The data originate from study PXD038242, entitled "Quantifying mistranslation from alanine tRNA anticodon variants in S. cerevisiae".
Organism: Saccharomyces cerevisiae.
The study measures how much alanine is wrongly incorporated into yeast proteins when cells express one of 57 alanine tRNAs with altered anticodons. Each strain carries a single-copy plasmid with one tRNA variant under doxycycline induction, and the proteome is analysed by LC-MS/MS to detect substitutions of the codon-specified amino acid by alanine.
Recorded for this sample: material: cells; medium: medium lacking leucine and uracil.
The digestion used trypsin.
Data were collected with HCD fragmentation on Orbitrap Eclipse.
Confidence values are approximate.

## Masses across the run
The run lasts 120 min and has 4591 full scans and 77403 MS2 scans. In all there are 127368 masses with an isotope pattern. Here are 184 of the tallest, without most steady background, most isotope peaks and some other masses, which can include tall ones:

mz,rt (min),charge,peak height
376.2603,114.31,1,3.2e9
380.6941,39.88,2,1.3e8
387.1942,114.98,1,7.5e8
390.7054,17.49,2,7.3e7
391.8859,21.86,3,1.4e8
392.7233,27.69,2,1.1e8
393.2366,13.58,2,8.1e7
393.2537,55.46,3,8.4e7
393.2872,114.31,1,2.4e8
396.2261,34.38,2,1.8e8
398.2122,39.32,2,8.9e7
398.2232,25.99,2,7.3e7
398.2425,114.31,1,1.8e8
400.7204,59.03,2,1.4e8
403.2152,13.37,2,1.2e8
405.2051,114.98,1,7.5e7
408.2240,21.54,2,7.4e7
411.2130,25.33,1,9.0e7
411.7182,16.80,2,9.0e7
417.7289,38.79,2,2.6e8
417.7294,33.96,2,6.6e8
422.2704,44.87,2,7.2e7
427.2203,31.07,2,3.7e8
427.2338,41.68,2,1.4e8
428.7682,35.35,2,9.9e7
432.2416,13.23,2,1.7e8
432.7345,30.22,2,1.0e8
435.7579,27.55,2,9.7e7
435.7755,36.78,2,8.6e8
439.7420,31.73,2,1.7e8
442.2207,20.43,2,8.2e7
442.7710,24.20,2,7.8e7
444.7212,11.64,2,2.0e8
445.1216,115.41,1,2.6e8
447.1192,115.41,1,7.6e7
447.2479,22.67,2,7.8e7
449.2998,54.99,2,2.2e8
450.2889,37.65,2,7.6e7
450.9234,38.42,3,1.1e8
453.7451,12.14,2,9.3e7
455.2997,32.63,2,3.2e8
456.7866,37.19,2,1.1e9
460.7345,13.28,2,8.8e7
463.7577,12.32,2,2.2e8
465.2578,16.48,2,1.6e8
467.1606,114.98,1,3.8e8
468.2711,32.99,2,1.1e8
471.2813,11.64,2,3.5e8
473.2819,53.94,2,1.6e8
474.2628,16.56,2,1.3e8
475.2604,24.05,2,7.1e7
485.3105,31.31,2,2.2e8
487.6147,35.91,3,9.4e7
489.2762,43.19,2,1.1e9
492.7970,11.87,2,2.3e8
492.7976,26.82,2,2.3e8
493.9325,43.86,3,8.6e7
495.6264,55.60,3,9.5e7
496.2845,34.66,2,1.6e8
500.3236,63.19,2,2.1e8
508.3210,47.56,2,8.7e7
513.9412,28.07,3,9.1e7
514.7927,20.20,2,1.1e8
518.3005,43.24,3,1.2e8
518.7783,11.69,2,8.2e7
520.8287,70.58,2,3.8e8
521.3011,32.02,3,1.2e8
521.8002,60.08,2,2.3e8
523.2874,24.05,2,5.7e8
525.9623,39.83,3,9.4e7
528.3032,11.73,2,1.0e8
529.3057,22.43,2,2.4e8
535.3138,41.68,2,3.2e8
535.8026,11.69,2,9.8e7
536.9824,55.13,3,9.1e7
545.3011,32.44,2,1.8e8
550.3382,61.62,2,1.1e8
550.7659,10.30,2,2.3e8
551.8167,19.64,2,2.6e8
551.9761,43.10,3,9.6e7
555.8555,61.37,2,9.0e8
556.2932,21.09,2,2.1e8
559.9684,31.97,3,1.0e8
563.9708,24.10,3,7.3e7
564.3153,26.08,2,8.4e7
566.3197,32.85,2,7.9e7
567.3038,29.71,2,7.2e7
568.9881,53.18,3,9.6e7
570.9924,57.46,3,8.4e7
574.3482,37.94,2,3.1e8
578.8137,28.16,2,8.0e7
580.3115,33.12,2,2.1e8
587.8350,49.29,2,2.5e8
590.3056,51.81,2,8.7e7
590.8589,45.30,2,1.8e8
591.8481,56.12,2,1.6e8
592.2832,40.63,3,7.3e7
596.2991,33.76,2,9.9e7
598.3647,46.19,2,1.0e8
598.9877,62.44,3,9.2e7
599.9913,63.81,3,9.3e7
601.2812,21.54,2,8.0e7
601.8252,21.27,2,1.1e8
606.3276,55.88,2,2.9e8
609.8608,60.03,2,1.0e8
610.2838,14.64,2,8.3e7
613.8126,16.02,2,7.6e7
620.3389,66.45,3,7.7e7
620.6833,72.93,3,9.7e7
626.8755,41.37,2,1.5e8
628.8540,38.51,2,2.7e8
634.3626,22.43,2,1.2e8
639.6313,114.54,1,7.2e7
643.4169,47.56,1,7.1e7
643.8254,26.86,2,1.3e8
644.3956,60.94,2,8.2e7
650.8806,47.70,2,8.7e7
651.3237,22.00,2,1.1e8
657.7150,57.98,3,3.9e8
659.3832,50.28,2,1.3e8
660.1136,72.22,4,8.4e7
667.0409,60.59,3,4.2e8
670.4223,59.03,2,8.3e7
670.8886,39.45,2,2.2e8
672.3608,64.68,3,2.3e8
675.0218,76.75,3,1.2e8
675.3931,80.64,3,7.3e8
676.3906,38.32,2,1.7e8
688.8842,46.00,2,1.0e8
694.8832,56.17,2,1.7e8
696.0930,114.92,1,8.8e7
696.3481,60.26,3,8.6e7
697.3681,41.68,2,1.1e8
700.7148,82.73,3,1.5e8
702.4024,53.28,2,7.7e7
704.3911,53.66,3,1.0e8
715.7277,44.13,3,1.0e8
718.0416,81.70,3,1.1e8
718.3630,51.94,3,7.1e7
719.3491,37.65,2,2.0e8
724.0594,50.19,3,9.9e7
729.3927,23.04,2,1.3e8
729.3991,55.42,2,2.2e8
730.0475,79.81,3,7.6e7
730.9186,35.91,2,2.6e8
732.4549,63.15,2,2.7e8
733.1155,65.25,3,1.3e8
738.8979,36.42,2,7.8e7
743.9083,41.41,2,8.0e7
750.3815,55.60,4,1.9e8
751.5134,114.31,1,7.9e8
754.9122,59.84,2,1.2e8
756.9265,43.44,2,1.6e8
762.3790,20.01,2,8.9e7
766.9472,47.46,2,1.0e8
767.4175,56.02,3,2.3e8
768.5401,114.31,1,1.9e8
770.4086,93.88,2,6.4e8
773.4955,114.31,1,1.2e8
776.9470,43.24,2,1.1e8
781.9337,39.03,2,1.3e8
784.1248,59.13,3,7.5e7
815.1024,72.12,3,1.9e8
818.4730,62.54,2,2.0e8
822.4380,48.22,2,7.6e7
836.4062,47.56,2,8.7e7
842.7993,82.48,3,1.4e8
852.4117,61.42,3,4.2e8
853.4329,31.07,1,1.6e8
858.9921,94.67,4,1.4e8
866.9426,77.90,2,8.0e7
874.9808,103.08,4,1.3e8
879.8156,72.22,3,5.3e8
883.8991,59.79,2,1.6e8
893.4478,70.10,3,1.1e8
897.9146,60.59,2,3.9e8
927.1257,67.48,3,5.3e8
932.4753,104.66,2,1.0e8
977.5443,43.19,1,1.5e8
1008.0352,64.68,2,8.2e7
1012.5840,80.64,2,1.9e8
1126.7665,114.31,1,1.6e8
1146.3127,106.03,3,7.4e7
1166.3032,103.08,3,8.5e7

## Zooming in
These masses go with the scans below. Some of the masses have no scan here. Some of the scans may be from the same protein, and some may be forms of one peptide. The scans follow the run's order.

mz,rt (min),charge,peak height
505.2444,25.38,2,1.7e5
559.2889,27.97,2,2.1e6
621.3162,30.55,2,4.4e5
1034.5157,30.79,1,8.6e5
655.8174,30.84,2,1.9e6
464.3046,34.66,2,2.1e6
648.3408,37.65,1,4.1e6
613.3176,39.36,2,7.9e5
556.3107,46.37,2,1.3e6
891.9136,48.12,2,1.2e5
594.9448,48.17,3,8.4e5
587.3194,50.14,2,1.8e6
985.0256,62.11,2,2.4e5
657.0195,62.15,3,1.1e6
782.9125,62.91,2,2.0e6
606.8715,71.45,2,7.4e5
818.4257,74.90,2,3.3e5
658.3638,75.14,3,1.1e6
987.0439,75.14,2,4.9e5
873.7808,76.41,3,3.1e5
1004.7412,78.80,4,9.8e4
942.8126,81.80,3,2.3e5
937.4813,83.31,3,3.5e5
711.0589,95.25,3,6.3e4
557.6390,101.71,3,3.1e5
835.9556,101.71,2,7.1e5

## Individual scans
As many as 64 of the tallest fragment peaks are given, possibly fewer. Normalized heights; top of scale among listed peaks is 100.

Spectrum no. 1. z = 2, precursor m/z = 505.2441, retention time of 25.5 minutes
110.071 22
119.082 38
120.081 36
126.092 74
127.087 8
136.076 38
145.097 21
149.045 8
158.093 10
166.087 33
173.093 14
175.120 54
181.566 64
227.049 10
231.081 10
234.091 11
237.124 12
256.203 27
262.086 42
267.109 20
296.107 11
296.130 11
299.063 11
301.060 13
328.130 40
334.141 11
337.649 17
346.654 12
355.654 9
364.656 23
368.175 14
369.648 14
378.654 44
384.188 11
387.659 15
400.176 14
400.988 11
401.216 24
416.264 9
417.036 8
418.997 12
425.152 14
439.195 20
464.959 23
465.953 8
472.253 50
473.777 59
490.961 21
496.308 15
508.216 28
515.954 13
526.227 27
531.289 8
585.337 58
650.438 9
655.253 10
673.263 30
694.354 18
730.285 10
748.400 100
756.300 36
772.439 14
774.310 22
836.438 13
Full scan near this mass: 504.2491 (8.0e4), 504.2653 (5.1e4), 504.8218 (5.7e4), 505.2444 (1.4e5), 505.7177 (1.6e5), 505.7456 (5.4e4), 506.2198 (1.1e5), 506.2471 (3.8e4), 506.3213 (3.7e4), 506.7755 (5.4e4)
Fragment ions:
mz,ion
175.12,y(1)
401.22,y(3)
472.25,y(4)
585.34,y(5)
748.40,y(6)
262.09,b(2)
425.15,b(3)
158.09,y(1)-NH3
384.19,y(3)-NH3
234.09,a(2)
136.08,imm Y
Suggested sequence: TC(+57.02)YLAPER
ID confidence: 99%

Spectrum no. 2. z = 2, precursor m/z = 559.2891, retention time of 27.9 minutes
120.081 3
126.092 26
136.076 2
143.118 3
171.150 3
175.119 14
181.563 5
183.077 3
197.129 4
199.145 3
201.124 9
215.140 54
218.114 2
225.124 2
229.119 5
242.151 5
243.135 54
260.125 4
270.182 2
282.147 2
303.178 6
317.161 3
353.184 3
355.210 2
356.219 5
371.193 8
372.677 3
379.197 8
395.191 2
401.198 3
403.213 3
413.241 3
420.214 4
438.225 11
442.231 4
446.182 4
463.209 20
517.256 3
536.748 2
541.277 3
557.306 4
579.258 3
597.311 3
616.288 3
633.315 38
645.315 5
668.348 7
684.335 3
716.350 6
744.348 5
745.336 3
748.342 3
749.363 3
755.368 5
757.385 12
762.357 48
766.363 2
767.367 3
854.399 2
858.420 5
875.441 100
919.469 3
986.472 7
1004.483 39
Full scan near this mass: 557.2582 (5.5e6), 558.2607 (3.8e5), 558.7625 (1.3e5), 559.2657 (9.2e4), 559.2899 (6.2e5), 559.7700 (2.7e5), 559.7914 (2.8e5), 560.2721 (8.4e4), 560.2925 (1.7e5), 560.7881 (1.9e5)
Fragment ions:
mz,ion
175.12,y(1)
303.18,y(2)
463.21,y(3)
633.32,y(4)
317.16,y(4) 2+
762.36,y(5)
875.44,y(6)
438.23,y(6) 2+
1004.48,y(7)
243.14,b(2)
356.22,b(3)
446.18,y(3)-NH3
616.29,y(4)-NH3
744.35,y(5)-H2O
745.34,y(5)-NH3
372.68,y(5)-H2O 2+
858.42,y(6)-NH3
986.47,y(7)-H2O
225.12,b(2)-H2O
215.14,a(2)
413.24,internal LEK(+42.01)
126.09,imm K(ac)-NH3
143.12,imm K(ac)
Suggested sequence: IELEK(+42.01)C(+57.02)QR
ID confidence: 99%

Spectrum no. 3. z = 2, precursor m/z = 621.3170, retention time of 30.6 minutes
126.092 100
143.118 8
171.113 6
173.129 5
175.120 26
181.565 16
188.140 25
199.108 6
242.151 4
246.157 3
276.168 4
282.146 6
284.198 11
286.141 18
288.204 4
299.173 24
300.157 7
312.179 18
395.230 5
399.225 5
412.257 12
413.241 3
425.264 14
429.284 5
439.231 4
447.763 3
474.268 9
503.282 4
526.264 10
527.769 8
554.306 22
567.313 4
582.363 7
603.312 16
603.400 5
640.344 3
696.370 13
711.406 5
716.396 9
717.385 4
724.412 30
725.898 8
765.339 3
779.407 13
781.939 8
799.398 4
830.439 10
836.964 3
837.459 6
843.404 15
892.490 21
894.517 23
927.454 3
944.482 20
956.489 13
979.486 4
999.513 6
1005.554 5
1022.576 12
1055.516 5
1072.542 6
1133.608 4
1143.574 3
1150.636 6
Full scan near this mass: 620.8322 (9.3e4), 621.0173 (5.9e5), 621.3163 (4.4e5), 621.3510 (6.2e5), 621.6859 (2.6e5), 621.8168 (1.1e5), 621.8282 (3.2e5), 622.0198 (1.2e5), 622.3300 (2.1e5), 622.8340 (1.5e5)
Fragment ions:
mz,ion
175.12,y(1)
276.17,y(2)
439.23,y(3)
526.26,y(4)
696.37,y(5)
843.40,y(6)
956.49,y(7)
286.14,b(2)
399.23,b(3)
779.41,y(6)-CH4SO
892.49,y(7)-CH4SO
126.09,imm K(ac)-NH3
143.12,imm K(ac)
Suggested sequence: DK(+42.01)LM(+15.99)K(+42.01)SYTR
ID confidence: 90%

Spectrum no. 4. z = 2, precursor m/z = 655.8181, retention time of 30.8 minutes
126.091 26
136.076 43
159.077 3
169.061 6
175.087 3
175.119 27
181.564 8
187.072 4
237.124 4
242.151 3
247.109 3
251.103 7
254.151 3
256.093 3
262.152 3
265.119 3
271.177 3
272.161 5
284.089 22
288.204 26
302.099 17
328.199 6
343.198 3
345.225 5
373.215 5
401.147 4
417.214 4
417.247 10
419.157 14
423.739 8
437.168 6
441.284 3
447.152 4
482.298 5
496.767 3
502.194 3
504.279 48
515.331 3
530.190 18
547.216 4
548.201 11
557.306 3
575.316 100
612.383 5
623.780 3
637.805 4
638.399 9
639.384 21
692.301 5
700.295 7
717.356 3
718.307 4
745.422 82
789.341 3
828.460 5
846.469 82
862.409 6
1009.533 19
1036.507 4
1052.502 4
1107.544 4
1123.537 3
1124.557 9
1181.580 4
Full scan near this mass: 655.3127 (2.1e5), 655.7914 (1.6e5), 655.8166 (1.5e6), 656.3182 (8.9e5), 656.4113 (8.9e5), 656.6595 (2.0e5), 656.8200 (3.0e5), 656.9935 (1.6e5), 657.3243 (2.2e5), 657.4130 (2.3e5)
Fragment ions:
mz,ion
175.12,y(1)
288.20,y(2)
417.25,y(3)
504.28,y(4)
575.32,y(5)
745.42,y(6)
373.22,y(6) 2+
846.47,y(7)
423.74,y(7) 2+
1009.53,y(8)
1124.56,y(9)
1181.58,y(10)
187.07,b(2)
302.10,b(3)
271.18,y(2)-NH3
557.31,y(5)-H2O
828.46,y(7)-H2O
1107.54,y(9)-NH3
169.06,b(2)-H2O
284.09,b(3)-H2O
447.15,b(4)-H2O
548.20,b(5)-H2O
718.31,b(6)-H2O
789.34,b(7)-H2O
159.08,a(2)
237.12,internal YT-CO
242.15,internal K(+42.01)A
247.11,internal YT-H2O
254.15,internal TK(+42.01)-H2O
265.12,internal YT
272.16,internal TK(+42.01)
343.20,internal TK(+42.01)A
437.17,internal GDYT
126.09,imm K(ac)-NH3
136.08,imm Y
Suggested sequence: EGDYTK(+42.01)ASELR
ID confidence: 99%

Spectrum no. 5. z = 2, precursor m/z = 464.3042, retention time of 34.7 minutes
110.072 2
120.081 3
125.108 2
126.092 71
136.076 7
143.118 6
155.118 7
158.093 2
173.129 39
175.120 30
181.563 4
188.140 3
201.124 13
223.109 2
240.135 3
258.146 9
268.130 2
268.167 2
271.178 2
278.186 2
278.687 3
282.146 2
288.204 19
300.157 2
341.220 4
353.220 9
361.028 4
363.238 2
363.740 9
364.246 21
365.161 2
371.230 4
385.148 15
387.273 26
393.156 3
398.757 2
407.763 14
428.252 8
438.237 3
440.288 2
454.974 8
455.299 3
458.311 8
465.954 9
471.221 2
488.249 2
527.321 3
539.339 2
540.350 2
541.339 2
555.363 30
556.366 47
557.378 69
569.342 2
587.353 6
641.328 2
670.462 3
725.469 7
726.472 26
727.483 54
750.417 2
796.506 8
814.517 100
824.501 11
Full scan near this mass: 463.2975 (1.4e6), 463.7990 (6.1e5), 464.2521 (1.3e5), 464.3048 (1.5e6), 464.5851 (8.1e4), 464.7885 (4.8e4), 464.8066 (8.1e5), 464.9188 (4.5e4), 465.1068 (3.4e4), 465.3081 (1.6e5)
Fragment ions:
mz,ion
175.12,y(1)
288.20,y(2)
387.27,y(3)
557.38,y(4)
727.48,y(5)
364.25,y(5) 2+
814.52,y(6)
407.76,y(6) 2+
201.12,b(2)
371.23,b(3)
541.34,b(4)
158.09,y(1)-NH3
271.18,y(2)-NH3
540.35,y(4)-NH3
796.51,y(6)-H2O
398.76,y(6)-H2O 2+
353.22,b(3)-H2O
173.13,a(2)
455.30,prec-H2O 2+
240.14,internal SK(+42.01)-H2O
258.15,internal SK(+42.01)
341.22,internal K(+42.01)K(+42.01)
428.25,internal SK(+42.01)K(+42.01)
440.29,internal K(+42.01)K(+42.01)V
527.32,internal SK(+42.01)K(+42.01)V
126.09,imm K(ac)-NH3
143.12,imm K(ac)
Suggested sequence: LSK(+42.01)K(+42.01)VLR
ID confidence: 90%

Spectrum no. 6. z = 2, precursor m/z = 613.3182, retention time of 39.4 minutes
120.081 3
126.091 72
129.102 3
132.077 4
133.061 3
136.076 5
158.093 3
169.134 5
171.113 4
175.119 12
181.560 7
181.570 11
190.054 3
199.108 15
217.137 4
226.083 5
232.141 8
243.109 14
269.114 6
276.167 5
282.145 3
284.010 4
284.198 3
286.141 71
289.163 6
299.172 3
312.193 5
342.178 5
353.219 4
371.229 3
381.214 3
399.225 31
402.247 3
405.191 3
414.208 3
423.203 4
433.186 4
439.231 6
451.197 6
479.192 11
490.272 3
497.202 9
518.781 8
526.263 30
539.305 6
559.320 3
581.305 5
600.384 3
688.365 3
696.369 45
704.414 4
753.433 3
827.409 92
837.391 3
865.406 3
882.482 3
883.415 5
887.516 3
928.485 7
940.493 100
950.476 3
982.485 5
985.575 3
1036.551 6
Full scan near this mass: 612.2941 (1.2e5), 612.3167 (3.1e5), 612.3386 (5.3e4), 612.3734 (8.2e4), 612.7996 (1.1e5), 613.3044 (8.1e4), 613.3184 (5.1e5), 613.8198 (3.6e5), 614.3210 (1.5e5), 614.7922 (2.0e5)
Relative to scan 3, the neutral mass is about 16.00 Da lighter. The peaks in common include that scan's b(2), b(3), y(1), y(2), y(3), y(4) and y(5). Shifted by that mass: scan 3's y(6) to 827.41, y(7) to 940.49.
Fragment ions:
mz,ion
175.12,y(1)
276.17,y(2)
439.23,y(3)
526.26,y(4)
696.37,y(5)
827.41,y(6)
414.21,y(6) 2+
940.49,y(7)
286.14,b(2)
399.23,b(3)
158.09,y(1)-NH3
269.11,b(2)-NH3
381.21,b(3)-H2O
342.18,b(5)-NH3 2+
371.23,a(3)
284.20,internal K(+42.01)L
126.09,imm K(ac)-NH3
136.08,imm Y
Suggested sequence: DK(+42.01)LMK(+42.01)SYTR
ID confidence: 90%

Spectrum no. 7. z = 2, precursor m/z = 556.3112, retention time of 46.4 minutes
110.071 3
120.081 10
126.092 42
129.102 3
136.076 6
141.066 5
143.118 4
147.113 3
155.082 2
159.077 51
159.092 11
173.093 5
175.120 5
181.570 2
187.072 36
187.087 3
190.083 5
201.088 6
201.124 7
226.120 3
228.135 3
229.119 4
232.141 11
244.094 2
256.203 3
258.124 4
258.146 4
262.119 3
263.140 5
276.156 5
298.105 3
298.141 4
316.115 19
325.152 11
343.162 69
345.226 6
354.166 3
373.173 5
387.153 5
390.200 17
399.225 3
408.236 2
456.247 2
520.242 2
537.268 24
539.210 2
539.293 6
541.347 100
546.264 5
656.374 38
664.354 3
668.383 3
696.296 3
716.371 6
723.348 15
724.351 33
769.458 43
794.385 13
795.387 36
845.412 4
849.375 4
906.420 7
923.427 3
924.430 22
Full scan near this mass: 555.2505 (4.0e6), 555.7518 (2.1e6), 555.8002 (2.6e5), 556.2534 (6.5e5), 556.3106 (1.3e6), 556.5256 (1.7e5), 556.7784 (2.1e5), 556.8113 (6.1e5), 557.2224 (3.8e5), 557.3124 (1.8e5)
Fragment ions:
mz,ion
175.12,y(1)
232.14,y(2)
345.23,y(3)
541.35,y(5)
656.37,y(6)
769.46,y(7)
343.16,b(3)
456.25,b(4)
325.15,b(3)-H2O
399.23,internal K(+42.01)LD
126.09,imm K(ac)-NH3
143.12,imm K(ac)
Suggested sequence: DGK(+42.01)LDPVIGR
ID confidence: 99%

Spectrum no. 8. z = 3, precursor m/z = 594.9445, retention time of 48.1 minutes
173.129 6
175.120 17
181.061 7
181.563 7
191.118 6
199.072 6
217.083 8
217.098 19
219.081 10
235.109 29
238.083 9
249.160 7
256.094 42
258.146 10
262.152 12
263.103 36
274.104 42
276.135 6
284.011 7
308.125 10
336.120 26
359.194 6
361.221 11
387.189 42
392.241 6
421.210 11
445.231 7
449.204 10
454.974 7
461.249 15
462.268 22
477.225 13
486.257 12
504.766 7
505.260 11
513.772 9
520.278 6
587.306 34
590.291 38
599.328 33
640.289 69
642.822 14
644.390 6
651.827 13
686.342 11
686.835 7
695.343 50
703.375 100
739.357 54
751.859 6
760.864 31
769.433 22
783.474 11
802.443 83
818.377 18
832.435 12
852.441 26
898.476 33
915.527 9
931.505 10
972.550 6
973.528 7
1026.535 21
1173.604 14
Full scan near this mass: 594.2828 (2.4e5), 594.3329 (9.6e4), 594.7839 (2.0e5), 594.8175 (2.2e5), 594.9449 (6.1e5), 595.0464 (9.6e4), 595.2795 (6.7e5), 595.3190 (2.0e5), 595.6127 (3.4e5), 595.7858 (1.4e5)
Fragment ions:
mz,ion
175.12,y(1)
262.15,y(2)
361.22,y(3)
462.27,y(4)
599.33,y(5)
769.43,y(6)
898.48,y(7)
1026.54,y(8)
513.77,y(8) 2+
1173.60,y(9)
587.31,y(9) 2+
651.83,y(10) 2+
695.34,y(11) 2+
760.86,y(12) 2+
818.38,y(13) 2+
263.10,b(2)
504.77,y(8)-H2O 2+
505.26,y(8)-NH3 2+
642.82,y(10)-H2O 2+
686.34,y(11)-H2O 2+
686.84,y(11)-NH3 2+
751.86,y(12)-H2O 2+
235.11,a(2)
Suggested sequence: FDMSEFQEK(+42.01)HTVSR
ID confidence: 99%

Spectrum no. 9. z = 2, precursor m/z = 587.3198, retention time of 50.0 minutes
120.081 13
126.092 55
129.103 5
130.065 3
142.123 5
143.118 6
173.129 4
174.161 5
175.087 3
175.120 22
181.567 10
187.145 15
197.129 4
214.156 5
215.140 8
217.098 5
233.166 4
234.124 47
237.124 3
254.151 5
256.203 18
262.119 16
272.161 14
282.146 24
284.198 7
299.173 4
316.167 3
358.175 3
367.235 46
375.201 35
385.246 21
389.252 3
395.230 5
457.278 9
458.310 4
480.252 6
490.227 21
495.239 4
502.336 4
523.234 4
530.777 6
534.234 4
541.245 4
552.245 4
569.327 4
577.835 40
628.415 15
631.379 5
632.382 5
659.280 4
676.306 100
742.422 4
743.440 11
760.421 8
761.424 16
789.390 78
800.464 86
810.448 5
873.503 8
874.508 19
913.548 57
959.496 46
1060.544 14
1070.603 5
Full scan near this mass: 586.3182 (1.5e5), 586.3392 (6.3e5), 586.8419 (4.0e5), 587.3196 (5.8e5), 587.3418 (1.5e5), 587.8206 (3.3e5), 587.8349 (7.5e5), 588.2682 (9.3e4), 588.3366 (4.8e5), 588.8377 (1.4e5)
Fragment ions:
mz,ion
175.12,y(1)
375.20,y(3)
490.23,y(4)
676.31,y(5)
789.39,y(6)
959.50,y(7)
480.25,y(7) 2+
1060.54,y(8)
530.78,y(8) 2+
215.14,b(2)
385.25,b(3)
358.18,y(3)-NH3
659.28,y(5)-NH3
197.13,b(2)-H2O
367.24,b(3)-H2O
187.15,a(2)
254.15,internal TK(+42.01)-H2O
256.20,internal K(+42.01)I-CO
272.16,internal TK(+42.01)
284.20,internal K(+42.01)I
126.09,imm K(ac)-NH3
143.12,imm K(ac)
Suggested sequence: LTK(+42.01)IWDAER
ID confidence: 99%

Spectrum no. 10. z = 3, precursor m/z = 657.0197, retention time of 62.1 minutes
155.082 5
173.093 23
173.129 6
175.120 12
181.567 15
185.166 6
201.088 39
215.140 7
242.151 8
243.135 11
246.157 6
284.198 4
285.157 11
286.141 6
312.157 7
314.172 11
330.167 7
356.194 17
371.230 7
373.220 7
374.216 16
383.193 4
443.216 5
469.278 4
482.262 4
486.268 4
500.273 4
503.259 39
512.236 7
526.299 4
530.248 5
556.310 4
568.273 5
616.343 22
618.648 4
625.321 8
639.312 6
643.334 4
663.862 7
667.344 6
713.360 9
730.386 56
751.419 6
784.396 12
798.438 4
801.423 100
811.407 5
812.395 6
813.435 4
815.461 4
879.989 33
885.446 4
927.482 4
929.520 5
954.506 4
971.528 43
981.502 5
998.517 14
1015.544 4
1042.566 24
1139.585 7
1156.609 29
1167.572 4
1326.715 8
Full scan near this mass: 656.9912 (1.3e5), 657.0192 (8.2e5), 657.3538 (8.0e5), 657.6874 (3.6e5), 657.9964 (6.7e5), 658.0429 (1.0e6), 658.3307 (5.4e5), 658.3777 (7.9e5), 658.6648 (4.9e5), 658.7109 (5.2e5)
Fragment ions:
mz,ion
175.12,y(1)
246.16,y(2)
374.22,y(3)
503.26,y(4)
616.34,y(5)
730.39,y(6)
801.42,y(7)
971.53,y(8)
486.27,y(8) 2+
1042.57,y(9)
1156.61,y(10)
1326.72,y(11)
663.86,y(11) 2+
201.09,b(2)
314.17,b(3)
443.22,b(4)
530.25,b(5)
643.33,b(6)
813.44,b(7)
927.48,b(8)
998.52,b(9)
713.36,y(6)-NH3
784.40,y(7)-NH3
954.51,y(8)-NH3
1139.59,y(10)-NH3
512.24,b(5)-H2O
625.32,b(6)-H2O
173.09,a(2)
215.14,internal EI-CO
242.15,internal AK(+42.01)
243.14,internal EI
284.20,internal IK(+42.01)
285.16,internal K(+42.01)N
312.16,internal IES-H2O
330.17,internal IES
356.19,internal K(+42.01)NA
371.23,internal SIK(+42.01)
469.28,internal IK(+42.01)NA
500.27,internal ESIK(+42.01)
526.30,internal K(+42.01)NAK(+42.01)
Suggested sequence: AEIESIK(+42.01)NAK(+42.01)ANLEQAR
ID confidence: 90%

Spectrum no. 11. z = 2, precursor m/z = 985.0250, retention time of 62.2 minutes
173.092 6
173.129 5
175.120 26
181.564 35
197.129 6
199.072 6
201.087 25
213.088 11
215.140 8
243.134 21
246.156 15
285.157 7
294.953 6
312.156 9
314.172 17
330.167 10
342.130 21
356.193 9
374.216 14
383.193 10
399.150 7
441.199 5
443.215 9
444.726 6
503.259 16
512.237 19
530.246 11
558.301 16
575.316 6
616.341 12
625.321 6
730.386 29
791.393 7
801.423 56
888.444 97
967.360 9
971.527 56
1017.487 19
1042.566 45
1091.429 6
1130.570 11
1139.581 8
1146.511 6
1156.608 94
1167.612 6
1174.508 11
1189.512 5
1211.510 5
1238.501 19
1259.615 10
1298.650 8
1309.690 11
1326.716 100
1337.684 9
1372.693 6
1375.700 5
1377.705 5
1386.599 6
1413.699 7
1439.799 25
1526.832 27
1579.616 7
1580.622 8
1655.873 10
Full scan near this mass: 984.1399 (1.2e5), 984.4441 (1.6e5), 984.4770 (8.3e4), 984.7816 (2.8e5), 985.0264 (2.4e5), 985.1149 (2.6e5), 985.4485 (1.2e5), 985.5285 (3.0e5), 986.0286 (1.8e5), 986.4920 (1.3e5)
Same neutral mass as scan 10, in a different charge state and at about the same time. Shared peaks include scan 10's y(4), y(5), y(6), y(7), y(8), y(9), y(10) and y(11).
Fragment ions:
mz,ion
175.12,y(1)
246.16,y(2)
374.22,y(3)
503.26,y(4)
616.34,y(5)
730.39,y(6)
801.42,y(7)
971.53,y(8)
1042.57,y(9)
1156.61,y(10)
1326.72,y(11)
1439.80,y(12)
1526.83,y(13)
1655.87,y(14)
201.09,b(2)
314.17,b(3)
443.22,b(4)
530.25,b(5)
1139.58,y(10)-NH3
1309.69,y(11)-NH3
512.24,b(5)-H2O
625.32,b(6)-H2O
173.09,a(2)
215.14,internal EI-CO
243.13,internal EI
285.16,internal K(+42.01)N
312.16,internal IES-H2O
330.17,internal IES
356.19,internal K(+42.01)NA
Suggested sequence: AEIESIK(+42.01)NAK(+42.01)ANLEQAR
ID confidence: 90%

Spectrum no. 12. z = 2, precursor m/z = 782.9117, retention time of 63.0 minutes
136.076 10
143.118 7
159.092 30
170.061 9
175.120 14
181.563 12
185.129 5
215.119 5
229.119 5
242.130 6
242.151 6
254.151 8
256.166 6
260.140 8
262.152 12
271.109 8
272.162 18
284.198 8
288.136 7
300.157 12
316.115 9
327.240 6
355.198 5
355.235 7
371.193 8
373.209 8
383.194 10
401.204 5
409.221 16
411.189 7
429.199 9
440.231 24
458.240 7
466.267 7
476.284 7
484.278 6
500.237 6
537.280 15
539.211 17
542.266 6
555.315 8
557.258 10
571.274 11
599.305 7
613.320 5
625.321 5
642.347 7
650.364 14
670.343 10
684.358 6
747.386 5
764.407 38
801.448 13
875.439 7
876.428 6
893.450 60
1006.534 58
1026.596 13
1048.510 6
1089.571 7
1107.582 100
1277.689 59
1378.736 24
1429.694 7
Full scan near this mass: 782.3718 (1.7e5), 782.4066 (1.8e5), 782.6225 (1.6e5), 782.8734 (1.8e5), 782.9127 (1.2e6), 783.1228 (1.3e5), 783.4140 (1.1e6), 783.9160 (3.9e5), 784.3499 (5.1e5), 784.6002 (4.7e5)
Fragment ions:
mz,ion
175.12,y(1)
262.15,y(2)
409.22,y(3)
537.28,y(4)
650.36,y(5)
764.41,y(6)
893.45,y(7)
1006.53,y(8)
1107.58,y(9)
1277.69,y(10)
1378.74,y(11)
288.14,b(2)
458.24,b(3)
747.39,y(6)-NH3
875.44,y(7)-H2O
876.43,y(7)-NH3
1089.57,y(9)-H2O
440.23,b(3)-H2O
542.27,b(4)-NH3
260.14,a(2)
242.15,internal LQ
254.15,internal TK(+42.01)-H2O
272.16,internal TK(+42.01)
355.20,internal TK(+42.01)T-H2O
373.21,internal TK(+42.01)T
143.12,imm K(ac)
159.09,imm W
Suggested sequence: WTK(+42.01)TLENLQFSR
ID confidence: 99%

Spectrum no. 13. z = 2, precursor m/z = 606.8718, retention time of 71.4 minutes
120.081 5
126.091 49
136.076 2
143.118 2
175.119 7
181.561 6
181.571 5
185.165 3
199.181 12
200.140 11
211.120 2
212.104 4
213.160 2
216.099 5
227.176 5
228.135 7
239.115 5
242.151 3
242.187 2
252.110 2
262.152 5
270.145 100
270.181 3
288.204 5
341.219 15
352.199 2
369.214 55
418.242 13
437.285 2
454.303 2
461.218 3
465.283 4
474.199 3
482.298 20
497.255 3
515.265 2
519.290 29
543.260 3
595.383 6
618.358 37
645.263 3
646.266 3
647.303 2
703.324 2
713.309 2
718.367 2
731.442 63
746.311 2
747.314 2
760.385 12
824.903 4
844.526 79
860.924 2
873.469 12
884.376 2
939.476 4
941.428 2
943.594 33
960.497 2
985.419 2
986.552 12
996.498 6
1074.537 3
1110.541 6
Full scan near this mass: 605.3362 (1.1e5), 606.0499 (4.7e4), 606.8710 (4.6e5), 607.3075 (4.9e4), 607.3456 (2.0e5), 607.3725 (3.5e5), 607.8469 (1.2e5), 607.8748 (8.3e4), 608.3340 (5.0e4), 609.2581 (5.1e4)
Fragment ions:
mz,ion
175.12,y(1)
262.15,y(2)
418.24,y(4)
519.29,y(5)
618.36,y(6)
731.44,y(7)
844.53,y(8)
943.59,y(9)
270.15,b(2)
369.21,b(3)
482.30,b(4)
595.38,b(5)
242.15,a(2)
341.22,a(3)
454.30,a(4)
185.17,internal VI-CO
199.18,internal IL-CO
213.16,internal VI
227.18,internal IL
242.19,internal K(+42.01)V-CO
270.18,internal K(+42.01)V
126.09,imm K(ac)-NH3
143.12,imm K(ac)
Suggested sequence: (+42.01)-GK(+42.01)VILVTGVSR
ID confidence: 99%

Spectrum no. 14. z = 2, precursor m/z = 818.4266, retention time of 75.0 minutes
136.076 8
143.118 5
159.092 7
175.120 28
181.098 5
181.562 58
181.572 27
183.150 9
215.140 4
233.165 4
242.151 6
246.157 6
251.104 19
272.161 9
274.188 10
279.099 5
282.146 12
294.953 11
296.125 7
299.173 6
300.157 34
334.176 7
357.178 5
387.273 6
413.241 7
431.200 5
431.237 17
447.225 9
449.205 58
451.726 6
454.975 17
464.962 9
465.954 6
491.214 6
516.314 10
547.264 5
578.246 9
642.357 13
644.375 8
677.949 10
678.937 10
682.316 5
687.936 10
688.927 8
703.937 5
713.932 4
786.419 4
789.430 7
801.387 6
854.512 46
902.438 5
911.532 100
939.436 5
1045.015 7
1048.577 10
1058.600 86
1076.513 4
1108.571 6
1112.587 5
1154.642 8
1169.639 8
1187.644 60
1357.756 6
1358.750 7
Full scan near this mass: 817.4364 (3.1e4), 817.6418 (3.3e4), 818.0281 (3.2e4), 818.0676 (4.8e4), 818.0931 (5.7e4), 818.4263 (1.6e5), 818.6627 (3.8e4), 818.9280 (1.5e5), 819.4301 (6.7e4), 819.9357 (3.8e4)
Fragment ions:
mz,ion
175.12,y(1)
274.19,y(2)
387.27,y(3)
516.31,y(4)
644.38,y(5)
854.51,y(7)
911.53,y(8)
1058.60,y(9)
1187.64,y(10)
1357.76,y(11)
279.10,b(2)
449.21,b(3)
578.25,b(4)
1169.64,y(10)-H2O
251.10,a(2)
242.15,internal IQ
272.16,internal K(+42.01)E-CO
282.15,internal K(+42.01)E-H2O
300.16,internal K(+42.01)E
334.18,internal YK(+42.01)
447.23,internal K(+42.01)EF
136.08,imm Y
143.12,imm K(ac)
1358.75,y(11) isotope
Suggested sequence: DYK(+42.01)EFGPIQEIVR
ID confidence: 99%

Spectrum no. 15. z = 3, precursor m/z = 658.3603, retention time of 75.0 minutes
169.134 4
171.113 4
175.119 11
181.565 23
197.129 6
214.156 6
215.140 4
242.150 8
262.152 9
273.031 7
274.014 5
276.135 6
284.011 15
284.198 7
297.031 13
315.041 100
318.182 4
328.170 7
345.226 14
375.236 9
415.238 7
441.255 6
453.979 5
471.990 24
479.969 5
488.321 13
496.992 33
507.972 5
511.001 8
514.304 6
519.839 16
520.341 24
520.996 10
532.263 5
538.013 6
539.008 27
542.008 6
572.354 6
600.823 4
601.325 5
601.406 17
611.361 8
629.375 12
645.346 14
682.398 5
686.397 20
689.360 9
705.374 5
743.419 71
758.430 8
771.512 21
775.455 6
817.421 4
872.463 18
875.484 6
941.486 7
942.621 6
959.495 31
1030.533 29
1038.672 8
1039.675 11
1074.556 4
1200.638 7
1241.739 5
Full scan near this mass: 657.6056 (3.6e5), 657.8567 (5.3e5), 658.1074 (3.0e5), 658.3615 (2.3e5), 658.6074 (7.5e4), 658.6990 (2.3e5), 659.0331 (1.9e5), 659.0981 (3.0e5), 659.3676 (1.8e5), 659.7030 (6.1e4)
Fragment ions:
mz,ion
175.12,y(1)
262.15,y(2)
375.24,y(3)
488.32,y(4)
601.41,y(5)
771.51,y(6)
1038.67,y(8)
519.84,y(8) 2+
276.14,b(2)
Suggested sequence: FQENTLSDPK(+42.01)K(+42.01)ILLSR
ID confidence: 40%
Close rivals: other (confidence 60%)

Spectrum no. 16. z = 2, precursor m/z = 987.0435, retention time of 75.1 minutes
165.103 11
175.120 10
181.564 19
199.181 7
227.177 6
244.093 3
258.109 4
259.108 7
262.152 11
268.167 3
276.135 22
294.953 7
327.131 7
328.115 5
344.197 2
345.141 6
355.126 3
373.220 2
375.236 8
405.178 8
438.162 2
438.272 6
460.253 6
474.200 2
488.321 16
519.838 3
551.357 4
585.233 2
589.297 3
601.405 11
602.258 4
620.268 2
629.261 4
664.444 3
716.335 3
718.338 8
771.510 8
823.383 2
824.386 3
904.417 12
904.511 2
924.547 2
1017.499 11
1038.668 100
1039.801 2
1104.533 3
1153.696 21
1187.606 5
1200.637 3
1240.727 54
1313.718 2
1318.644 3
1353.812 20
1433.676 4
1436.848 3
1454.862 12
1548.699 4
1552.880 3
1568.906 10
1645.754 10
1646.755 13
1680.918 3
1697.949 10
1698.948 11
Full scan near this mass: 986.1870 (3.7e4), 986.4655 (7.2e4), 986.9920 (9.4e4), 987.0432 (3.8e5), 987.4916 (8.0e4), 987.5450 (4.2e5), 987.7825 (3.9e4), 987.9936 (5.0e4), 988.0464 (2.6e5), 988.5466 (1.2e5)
Fragment ions:
mz,ion
175.12,y(1)
262.15,y(2)
375.24,y(3)
488.32,y(4)
601.41,y(5)
771.51,y(6)
1038.67,y(8)
519.84,y(8) 2+
1153.70,y(9)
1240.73,y(10)
1353.81,y(11)
1454.86,y(12)
1568.91,y(13)
1697.95,y(14)
276.14,b(2)
405.18,b(3)
620.27,b(5)
1436.85,y(12)-H2O
1680.92,y(14)-NH3
259.11,b(2)-NH3
602.26,b(5)-H2O
199.18,internal IL-CO
227.18,internal IL
244.09,internal EN
258.11,internal QE
268.17,internal PK(+42.01)
327.13,internal ENT-H2O
345.14,internal ENT
438.27,internal PK(+42.01)K(+42.01)
551.36,internal PK(+42.01)K(+42.01)I
664.44,internal PK(+42.01)K(+42.01)IL
1698.95,y(14) isotope
Suggested sequence: FQENTLSDPK(+42.01)K(+42.01)ILLSR
ID confidence: 90%

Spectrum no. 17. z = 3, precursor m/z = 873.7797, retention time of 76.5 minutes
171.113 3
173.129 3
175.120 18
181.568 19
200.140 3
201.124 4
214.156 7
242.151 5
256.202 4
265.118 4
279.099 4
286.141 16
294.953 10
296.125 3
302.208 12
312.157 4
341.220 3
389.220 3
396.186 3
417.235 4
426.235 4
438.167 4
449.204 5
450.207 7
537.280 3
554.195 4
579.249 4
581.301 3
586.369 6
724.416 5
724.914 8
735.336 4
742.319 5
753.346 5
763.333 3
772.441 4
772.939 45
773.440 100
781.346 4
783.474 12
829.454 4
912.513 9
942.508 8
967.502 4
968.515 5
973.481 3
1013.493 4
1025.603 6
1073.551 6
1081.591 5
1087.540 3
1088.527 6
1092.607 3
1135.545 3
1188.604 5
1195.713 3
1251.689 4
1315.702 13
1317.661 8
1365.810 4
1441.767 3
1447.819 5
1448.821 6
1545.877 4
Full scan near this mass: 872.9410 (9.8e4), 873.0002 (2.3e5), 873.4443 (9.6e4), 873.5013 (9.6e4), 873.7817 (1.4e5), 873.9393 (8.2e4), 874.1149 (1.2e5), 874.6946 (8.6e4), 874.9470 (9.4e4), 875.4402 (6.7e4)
Fragment ions: none
Suggested sequence: not identified

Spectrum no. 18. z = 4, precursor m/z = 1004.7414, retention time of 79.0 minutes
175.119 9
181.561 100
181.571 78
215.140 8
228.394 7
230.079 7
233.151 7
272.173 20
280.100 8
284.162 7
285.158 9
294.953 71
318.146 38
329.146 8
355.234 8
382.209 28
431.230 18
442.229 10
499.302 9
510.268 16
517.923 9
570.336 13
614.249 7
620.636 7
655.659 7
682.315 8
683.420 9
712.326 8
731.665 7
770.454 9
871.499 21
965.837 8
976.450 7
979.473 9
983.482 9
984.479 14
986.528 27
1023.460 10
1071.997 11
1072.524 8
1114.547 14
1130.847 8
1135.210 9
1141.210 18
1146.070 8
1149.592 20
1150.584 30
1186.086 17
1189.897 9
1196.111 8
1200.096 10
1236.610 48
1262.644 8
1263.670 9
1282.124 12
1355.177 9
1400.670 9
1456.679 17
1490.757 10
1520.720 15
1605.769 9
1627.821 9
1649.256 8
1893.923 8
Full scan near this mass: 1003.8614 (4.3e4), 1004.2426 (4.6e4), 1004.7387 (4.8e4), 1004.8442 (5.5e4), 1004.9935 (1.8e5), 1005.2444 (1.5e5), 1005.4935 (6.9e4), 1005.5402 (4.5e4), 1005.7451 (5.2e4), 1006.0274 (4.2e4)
Fragment ions:
mz,ion
175.12,y(1)
272.17,y(2)
499.30,y(4)
570.34,y(5)
683.42,y(6)
770.45,y(7)
871.50,y(8)
986.53,y(9)
1149.59,y(10)
1490.76,y(13)
1627.82,y(14)
1893.92,y(16)
1200.10,y(20) 2+
1189.90,y(29) 3+
318.15,b(3)-H2O
431.23,b(4)-H2O
979.47,b(16)-H2O 2+
382.21,internal PNK(+42.01)
510.27,internal PNK(+42.01)Q
712.33,internal PNK(+42.01)QSD
Suggested sequence: FSTLFPNK(+42.01)QSDFYSK(+42.01)TFHEHNNLYDTSLANLPR
ID confidence: 30%
Close rivals: other (confidence 70%)

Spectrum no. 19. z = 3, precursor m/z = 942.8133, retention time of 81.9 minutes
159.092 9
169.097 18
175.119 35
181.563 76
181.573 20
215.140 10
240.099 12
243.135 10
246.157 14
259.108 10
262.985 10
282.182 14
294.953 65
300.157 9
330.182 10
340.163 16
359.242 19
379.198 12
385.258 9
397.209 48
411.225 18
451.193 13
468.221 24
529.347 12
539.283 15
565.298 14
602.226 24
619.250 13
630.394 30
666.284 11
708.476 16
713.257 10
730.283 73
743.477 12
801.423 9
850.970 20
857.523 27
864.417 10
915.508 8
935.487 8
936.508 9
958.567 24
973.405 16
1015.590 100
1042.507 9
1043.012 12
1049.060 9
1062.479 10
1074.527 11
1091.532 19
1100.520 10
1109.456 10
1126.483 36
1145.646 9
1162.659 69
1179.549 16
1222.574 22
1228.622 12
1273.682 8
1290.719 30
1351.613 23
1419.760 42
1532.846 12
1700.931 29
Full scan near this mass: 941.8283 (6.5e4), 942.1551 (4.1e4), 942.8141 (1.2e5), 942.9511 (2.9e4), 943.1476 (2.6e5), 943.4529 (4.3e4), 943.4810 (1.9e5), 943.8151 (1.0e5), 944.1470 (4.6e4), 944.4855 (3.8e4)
Fragment ions:
mz,ion
175.12,y(1)
246.16,y(2)
359.24,y(3)
529.35,y(4)
630.39,y(5)
743.48,y(6)
857.52,y(7)
958.57,y(8)
1015.59,y(9)
1162.66,y(10)
1290.72,y(11)
1419.76,y(12)
1532.85,y(13)
1700.93,y(15)
850.97,y(15) 2+
602.23,b(5)
730.28,b(6)
1126.48,b(9)
1273.68,y(11)-NH3
666.28,b(6)-CH4SO
713.26,b(6)-NH3
1062.48,b(9)-CH4SO
1109.46,b(9)-NH3
169.10,internal PA
215.14,internal LT
243.14,internal LE
282.18,internal PAL
300.16,internal EK(+42.01)
340.16,internal PNQ
379.20,internal PEK(+42.01)-H2O
397.21,internal PEK(+42.01)
411.23,internal PALE
468.22,internal PNQQ
539.28,internal PALEQ
565.30,internal PEK(+42.01)PA
Suggested sequence: M(+15.99)DPNQQPEK(+42.01)PALEQFGTNLTK(+42.01)LAR
ID confidence: 90%

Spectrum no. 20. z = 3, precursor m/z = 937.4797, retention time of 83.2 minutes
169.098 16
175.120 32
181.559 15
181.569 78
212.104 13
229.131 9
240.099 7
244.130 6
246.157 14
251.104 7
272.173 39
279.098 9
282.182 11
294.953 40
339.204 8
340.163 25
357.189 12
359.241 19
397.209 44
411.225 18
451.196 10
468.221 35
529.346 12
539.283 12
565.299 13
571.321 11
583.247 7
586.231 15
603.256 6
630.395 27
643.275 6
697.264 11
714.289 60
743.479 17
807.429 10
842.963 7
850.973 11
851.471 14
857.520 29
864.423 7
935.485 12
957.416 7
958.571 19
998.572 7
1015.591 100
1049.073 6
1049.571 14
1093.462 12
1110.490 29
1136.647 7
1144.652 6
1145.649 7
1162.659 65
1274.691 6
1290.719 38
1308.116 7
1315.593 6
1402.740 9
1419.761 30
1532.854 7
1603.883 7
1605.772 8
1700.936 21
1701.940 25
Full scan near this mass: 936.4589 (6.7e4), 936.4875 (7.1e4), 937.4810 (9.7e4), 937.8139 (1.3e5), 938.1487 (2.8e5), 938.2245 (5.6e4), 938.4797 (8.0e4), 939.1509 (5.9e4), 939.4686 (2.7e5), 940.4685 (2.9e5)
Relative to scan 19, this peptide measures about 16.00 Da lighter. Shared peaks include scan 19's y(8), y(9), y(10), y(11), y(12), y(13), y(15) and y(15) 2+. Moved by the same mass: that scan's b(5) to 586.23, b(6) to 714.29, b(9) to 1110.49.
Fragment ions:
mz,ion
175.12,y(1)
246.16,y(2)
359.24,y(3)
529.35,y(4)
630.40,y(5)
743.48,y(6)
857.52,y(7)
958.57,y(8)
1015.59,y(9)
1162.66,y(10)
1290.72,y(11)
1419.76,y(12)
1532.85,y(13)
1603.88,y(14)
1700.94,y(15)
850.97,y(15) 2+
1049.07,y(18) 2+
586.23,b(5)
714.29,b(6)
1110.49,b(9)
229.13,y(2)-NH3
998.57,y(9)-NH3
1144.65,y(10)-H2O
1402.74,y(12)-NH3
697.26,b(6)-NH3
1093.46,b(9)-NH3
169.10,internal PA
212.10,internal PN
282.18,internal PAL
339.20,internal K(+42.01)PA
340.16,internal PNQ
397.21,internal PEK(+42.01)
411.23,internal PALE
468.22,internal PNQQ
539.28,internal PALEQ
565.30,internal PEK(+42.01)PA
851.47,y(15) 2+ isotope
1049.57,y(18) 2+ isotope
1145.65,y(10)-H2O isotope
1701.94,y(15) isotope
Suggested sequence: MDPNQQPEK(+42.01)PALEQFGTNLTK(+42.01)LAR
ID confidence: 90%

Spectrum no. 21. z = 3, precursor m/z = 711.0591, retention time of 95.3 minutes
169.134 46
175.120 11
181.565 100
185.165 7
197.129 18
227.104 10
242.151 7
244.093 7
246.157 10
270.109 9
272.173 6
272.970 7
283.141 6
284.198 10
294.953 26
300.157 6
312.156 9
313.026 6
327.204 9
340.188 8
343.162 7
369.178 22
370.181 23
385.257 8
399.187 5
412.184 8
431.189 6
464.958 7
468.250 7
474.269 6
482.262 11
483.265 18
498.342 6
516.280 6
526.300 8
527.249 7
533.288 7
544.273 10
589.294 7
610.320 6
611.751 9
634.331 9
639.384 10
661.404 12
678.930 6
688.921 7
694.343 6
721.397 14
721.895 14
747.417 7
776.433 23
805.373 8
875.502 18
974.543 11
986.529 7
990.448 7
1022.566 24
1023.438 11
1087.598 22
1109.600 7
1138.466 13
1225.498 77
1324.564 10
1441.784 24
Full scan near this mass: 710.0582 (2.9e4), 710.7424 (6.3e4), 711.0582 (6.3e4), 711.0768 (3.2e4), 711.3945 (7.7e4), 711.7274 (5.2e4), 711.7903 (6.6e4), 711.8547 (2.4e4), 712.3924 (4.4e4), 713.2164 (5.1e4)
Fragment ions:
mz,ion
175.12,y(1)
272.17,y(2)
385.26,y(3)
498.34,y(4)
661.40,y(5)
776.43,y(6)
875.50,y(7)
1022.57,y(8)
284.20,b(2)
526.30,b(4)
639.38,b(5)
1109.60,b(9)
Suggested sequence: K(+42.01)LNQLNENIFVDYLLPR
ID confidence: 99%

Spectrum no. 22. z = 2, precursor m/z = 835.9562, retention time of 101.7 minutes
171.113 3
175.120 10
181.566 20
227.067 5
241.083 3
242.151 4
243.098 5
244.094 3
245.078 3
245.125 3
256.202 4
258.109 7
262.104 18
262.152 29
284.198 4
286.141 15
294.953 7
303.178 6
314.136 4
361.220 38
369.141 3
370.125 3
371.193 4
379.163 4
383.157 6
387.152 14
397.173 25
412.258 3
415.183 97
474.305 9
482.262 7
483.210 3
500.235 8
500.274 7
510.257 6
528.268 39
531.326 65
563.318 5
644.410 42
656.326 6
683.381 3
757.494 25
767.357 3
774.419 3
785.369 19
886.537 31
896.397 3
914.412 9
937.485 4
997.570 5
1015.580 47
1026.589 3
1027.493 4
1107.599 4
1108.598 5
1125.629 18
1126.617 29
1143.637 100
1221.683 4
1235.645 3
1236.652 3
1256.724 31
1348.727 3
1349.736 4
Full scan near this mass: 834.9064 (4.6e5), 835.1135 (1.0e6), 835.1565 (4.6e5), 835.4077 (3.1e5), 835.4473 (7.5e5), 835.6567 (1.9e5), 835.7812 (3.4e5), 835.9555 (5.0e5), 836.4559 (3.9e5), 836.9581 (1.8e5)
Fragment ions:
mz,ion
175.12,y(1)
262.15,y(2)
361.22,y(3)
474.31,y(4)
531.33,y(5)
644.41,y(6)
757.49,y(7)
886.54,y(8)
1015.58,y(9)
1143.64,y(10)
1256.72,y(11)
245.08,b(2)
415.18,b(3)
528.27,b(4)
656.33,b(5)
785.37,b(6)
914.41,b(7)
1027.49,b(8)
245.13,y(2)-NH3
997.57,y(9)-H2O
1125.63,y(10)-H2O
1126.62,y(10)-NH3
563.32,y(10)-H2O 2+
227.07,b(2)-H2O
397.17,b(3)-H2O
510.26,b(4)-H2O
767.36,b(6)-H2O
896.40,b(7)-H2O
500.27,a(4)
171.11,internal LG
242.15,internal IQ
256.20,internal K(+42.01)I-CO
258.11,internal QE
284.20,internal K(+42.01)I
286.14,internal DK(+42.01)
369.14,internal QEE-H2O
371.19,internal IQE
387.15,internal QEE
412.26,internal K(+42.01)IQ
500.24,internal IQEE
Suggested sequence: (+42.01)-SDK(+42.01)IQEEILGLVSR
ID confidence: 99%

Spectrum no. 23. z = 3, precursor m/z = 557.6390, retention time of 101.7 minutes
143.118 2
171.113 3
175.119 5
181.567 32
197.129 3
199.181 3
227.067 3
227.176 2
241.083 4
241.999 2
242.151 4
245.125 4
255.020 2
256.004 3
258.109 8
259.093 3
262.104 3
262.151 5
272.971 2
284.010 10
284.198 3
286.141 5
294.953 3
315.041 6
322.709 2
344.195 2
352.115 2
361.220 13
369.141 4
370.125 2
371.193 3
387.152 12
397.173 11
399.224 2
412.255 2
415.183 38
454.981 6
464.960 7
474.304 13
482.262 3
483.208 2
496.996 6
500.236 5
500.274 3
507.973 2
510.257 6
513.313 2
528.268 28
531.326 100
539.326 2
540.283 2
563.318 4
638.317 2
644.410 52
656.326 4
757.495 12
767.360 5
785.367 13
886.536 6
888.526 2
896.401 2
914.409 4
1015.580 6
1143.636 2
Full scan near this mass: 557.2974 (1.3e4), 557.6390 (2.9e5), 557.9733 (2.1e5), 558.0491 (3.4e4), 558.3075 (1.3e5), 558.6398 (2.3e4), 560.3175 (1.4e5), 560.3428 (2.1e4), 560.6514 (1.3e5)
Same neutral mass as scan 22, in a different charge state and at about the same time. Recurring here: that scan's y(3), y(4), y(5), y(6), y(7), y(8), y(9) and y(10).
Fragment ions:
mz,ion
175.12,y(1)
262.15,y(2)
361.22,y(3)
474.30,y(4)
531.33,y(5)
644.41,y(6)
322.71,y(6) 2+
757.50,y(7)
886.54,y(8)
1015.58,y(9)
1143.64,y(10)
415.18,b(3)
528.27,b(4)
656.33,b(5)
785.37,b(6)
914.41,b(7)
245.13,y(2)-NH3
344.20,y(3)-NH3
513.31,y(5)-H2O
563.32,y(10)-H2O 2+
227.07,b(2)-H2O
397.17,b(3)-H2O
510.26,b(4)-H2O
638.32,b(5)-H2O
767.36,b(6)-H2O
896.40,b(7)-H2O
500.27,a(4)
171.11,internal LG
199.18,internal IL-CO
227.18,internal IL
241.08,internal EE-H2O
242.15,internal IQ
258.11,internal QE
259.09,internal EE
284.20,internal K(+42.01)I
286.14,internal DK(+42.01)
369.14,internal QEE-H2O
371.19,internal IQE
387.15,internal QEE
399.22,internal DK(+42.01)I
412.26,internal K(+42.01)IQ
500.24,internal IQEE
143.12,imm K(ac)
Suggested sequence: (+42.01)-SDK(+42.01)IQEEILGLVSR
ID confidence: 99%

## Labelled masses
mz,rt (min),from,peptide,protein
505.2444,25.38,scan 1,TC(+57.02)YLAPER,VPS15
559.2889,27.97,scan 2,IELEK(+42.01)C(+57.02)QR,HSP78
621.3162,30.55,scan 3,DK(+42.01)LM(+15.99)K(+42.01)SYTR,MDM20
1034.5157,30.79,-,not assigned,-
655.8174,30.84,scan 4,EGDYTK(+42.01)ASELR,HSP78
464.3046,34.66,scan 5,LSK(+42.01)K(+42.01)VLR,HSP78
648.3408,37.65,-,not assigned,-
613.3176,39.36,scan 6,DK(+42.01)LMK(+42.01)SYTR,MDM20
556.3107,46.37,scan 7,DGK(+42.01)LDPVIGR,HSP78
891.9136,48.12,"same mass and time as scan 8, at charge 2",FDMSEFQEK(+42.01)HTVSR,HSP78
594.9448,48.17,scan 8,FDMSEFQEK(+42.01)HTVSR,HSP78
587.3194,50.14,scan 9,LTK(+42.01)IWDAER,HSP78
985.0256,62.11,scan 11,AEIESIK(+42.01)NAK(+42.01)ANLEQAR,HSP78
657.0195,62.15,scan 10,AEIESIK(+42.01)NAK(+42.01)ANLEQAR,HSP78
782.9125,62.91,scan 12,WTK(+42.01)TLENLQFSR,MDM20
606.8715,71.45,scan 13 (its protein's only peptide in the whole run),(+42.01)-GK(+42.01)VILVTGVSR,YIR035C (rests on one peptide)
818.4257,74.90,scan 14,DYK(+42.01)EFGPIQEIVR,VPS15
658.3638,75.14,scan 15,FQENTLSDPK(+42.01)K(+42.01)ILLSR (only a guess),"MDM20, if the peptide is right"
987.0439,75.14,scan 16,FQENTLSDPK(+42.01)K(+42.01)ILLSR,MDM20
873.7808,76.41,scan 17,not assigned,-
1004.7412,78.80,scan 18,FSTLFPNK(+42.01)QSDFYSK(+42.01)TFHEHNNLYDTSLANLPR (only a guess),"MDM20, if the peptide is right"
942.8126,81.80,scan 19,M(+15.99)DPNQQPEK(+42.01)PALEQFGTNLTK(+42.01)LAR,HSP78
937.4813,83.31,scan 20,MDPNQQPEK(+42.01)PALEQFGTNLTK(+42.01)LAR,HSP78
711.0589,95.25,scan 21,K(+42.01)LNQLNENIFVDYLLPR,VPS15
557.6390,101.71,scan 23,(+42.01)-SDK(+42.01)IQEEILGLVSR,MDM20
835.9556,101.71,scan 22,(+42.01)-SDK(+42.01)IQEEILGLVSR,MDM20

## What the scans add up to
- Scans 1, 14 and 21: 3 peptides of Serine/threonine-protein kinase VPS15 (VPS15, P22219). These scans cover residues 194-201, 497-513 and 1048-1060 of its 1454 residues.
- Scans 2, 4, 5, 7, 8, 9, 10, 11, 19 and 20: 8 peptides of Heat shock protein 78, mitochondrial (HSP78, P33416). These scans cover residues 87-120, 393-437, 568-581 and 706-712 of its 811 residues.
- Scans 3, 6, 12, 16, 22 and 23: 4 peptides of N-terminal acetyltransferase B complex subunit MDM20 (MDM20, Q12387). These scans cover residues 2-15, 162-177 and 537-557 of its 796 residues. Scans 15 and 18 may belong here too.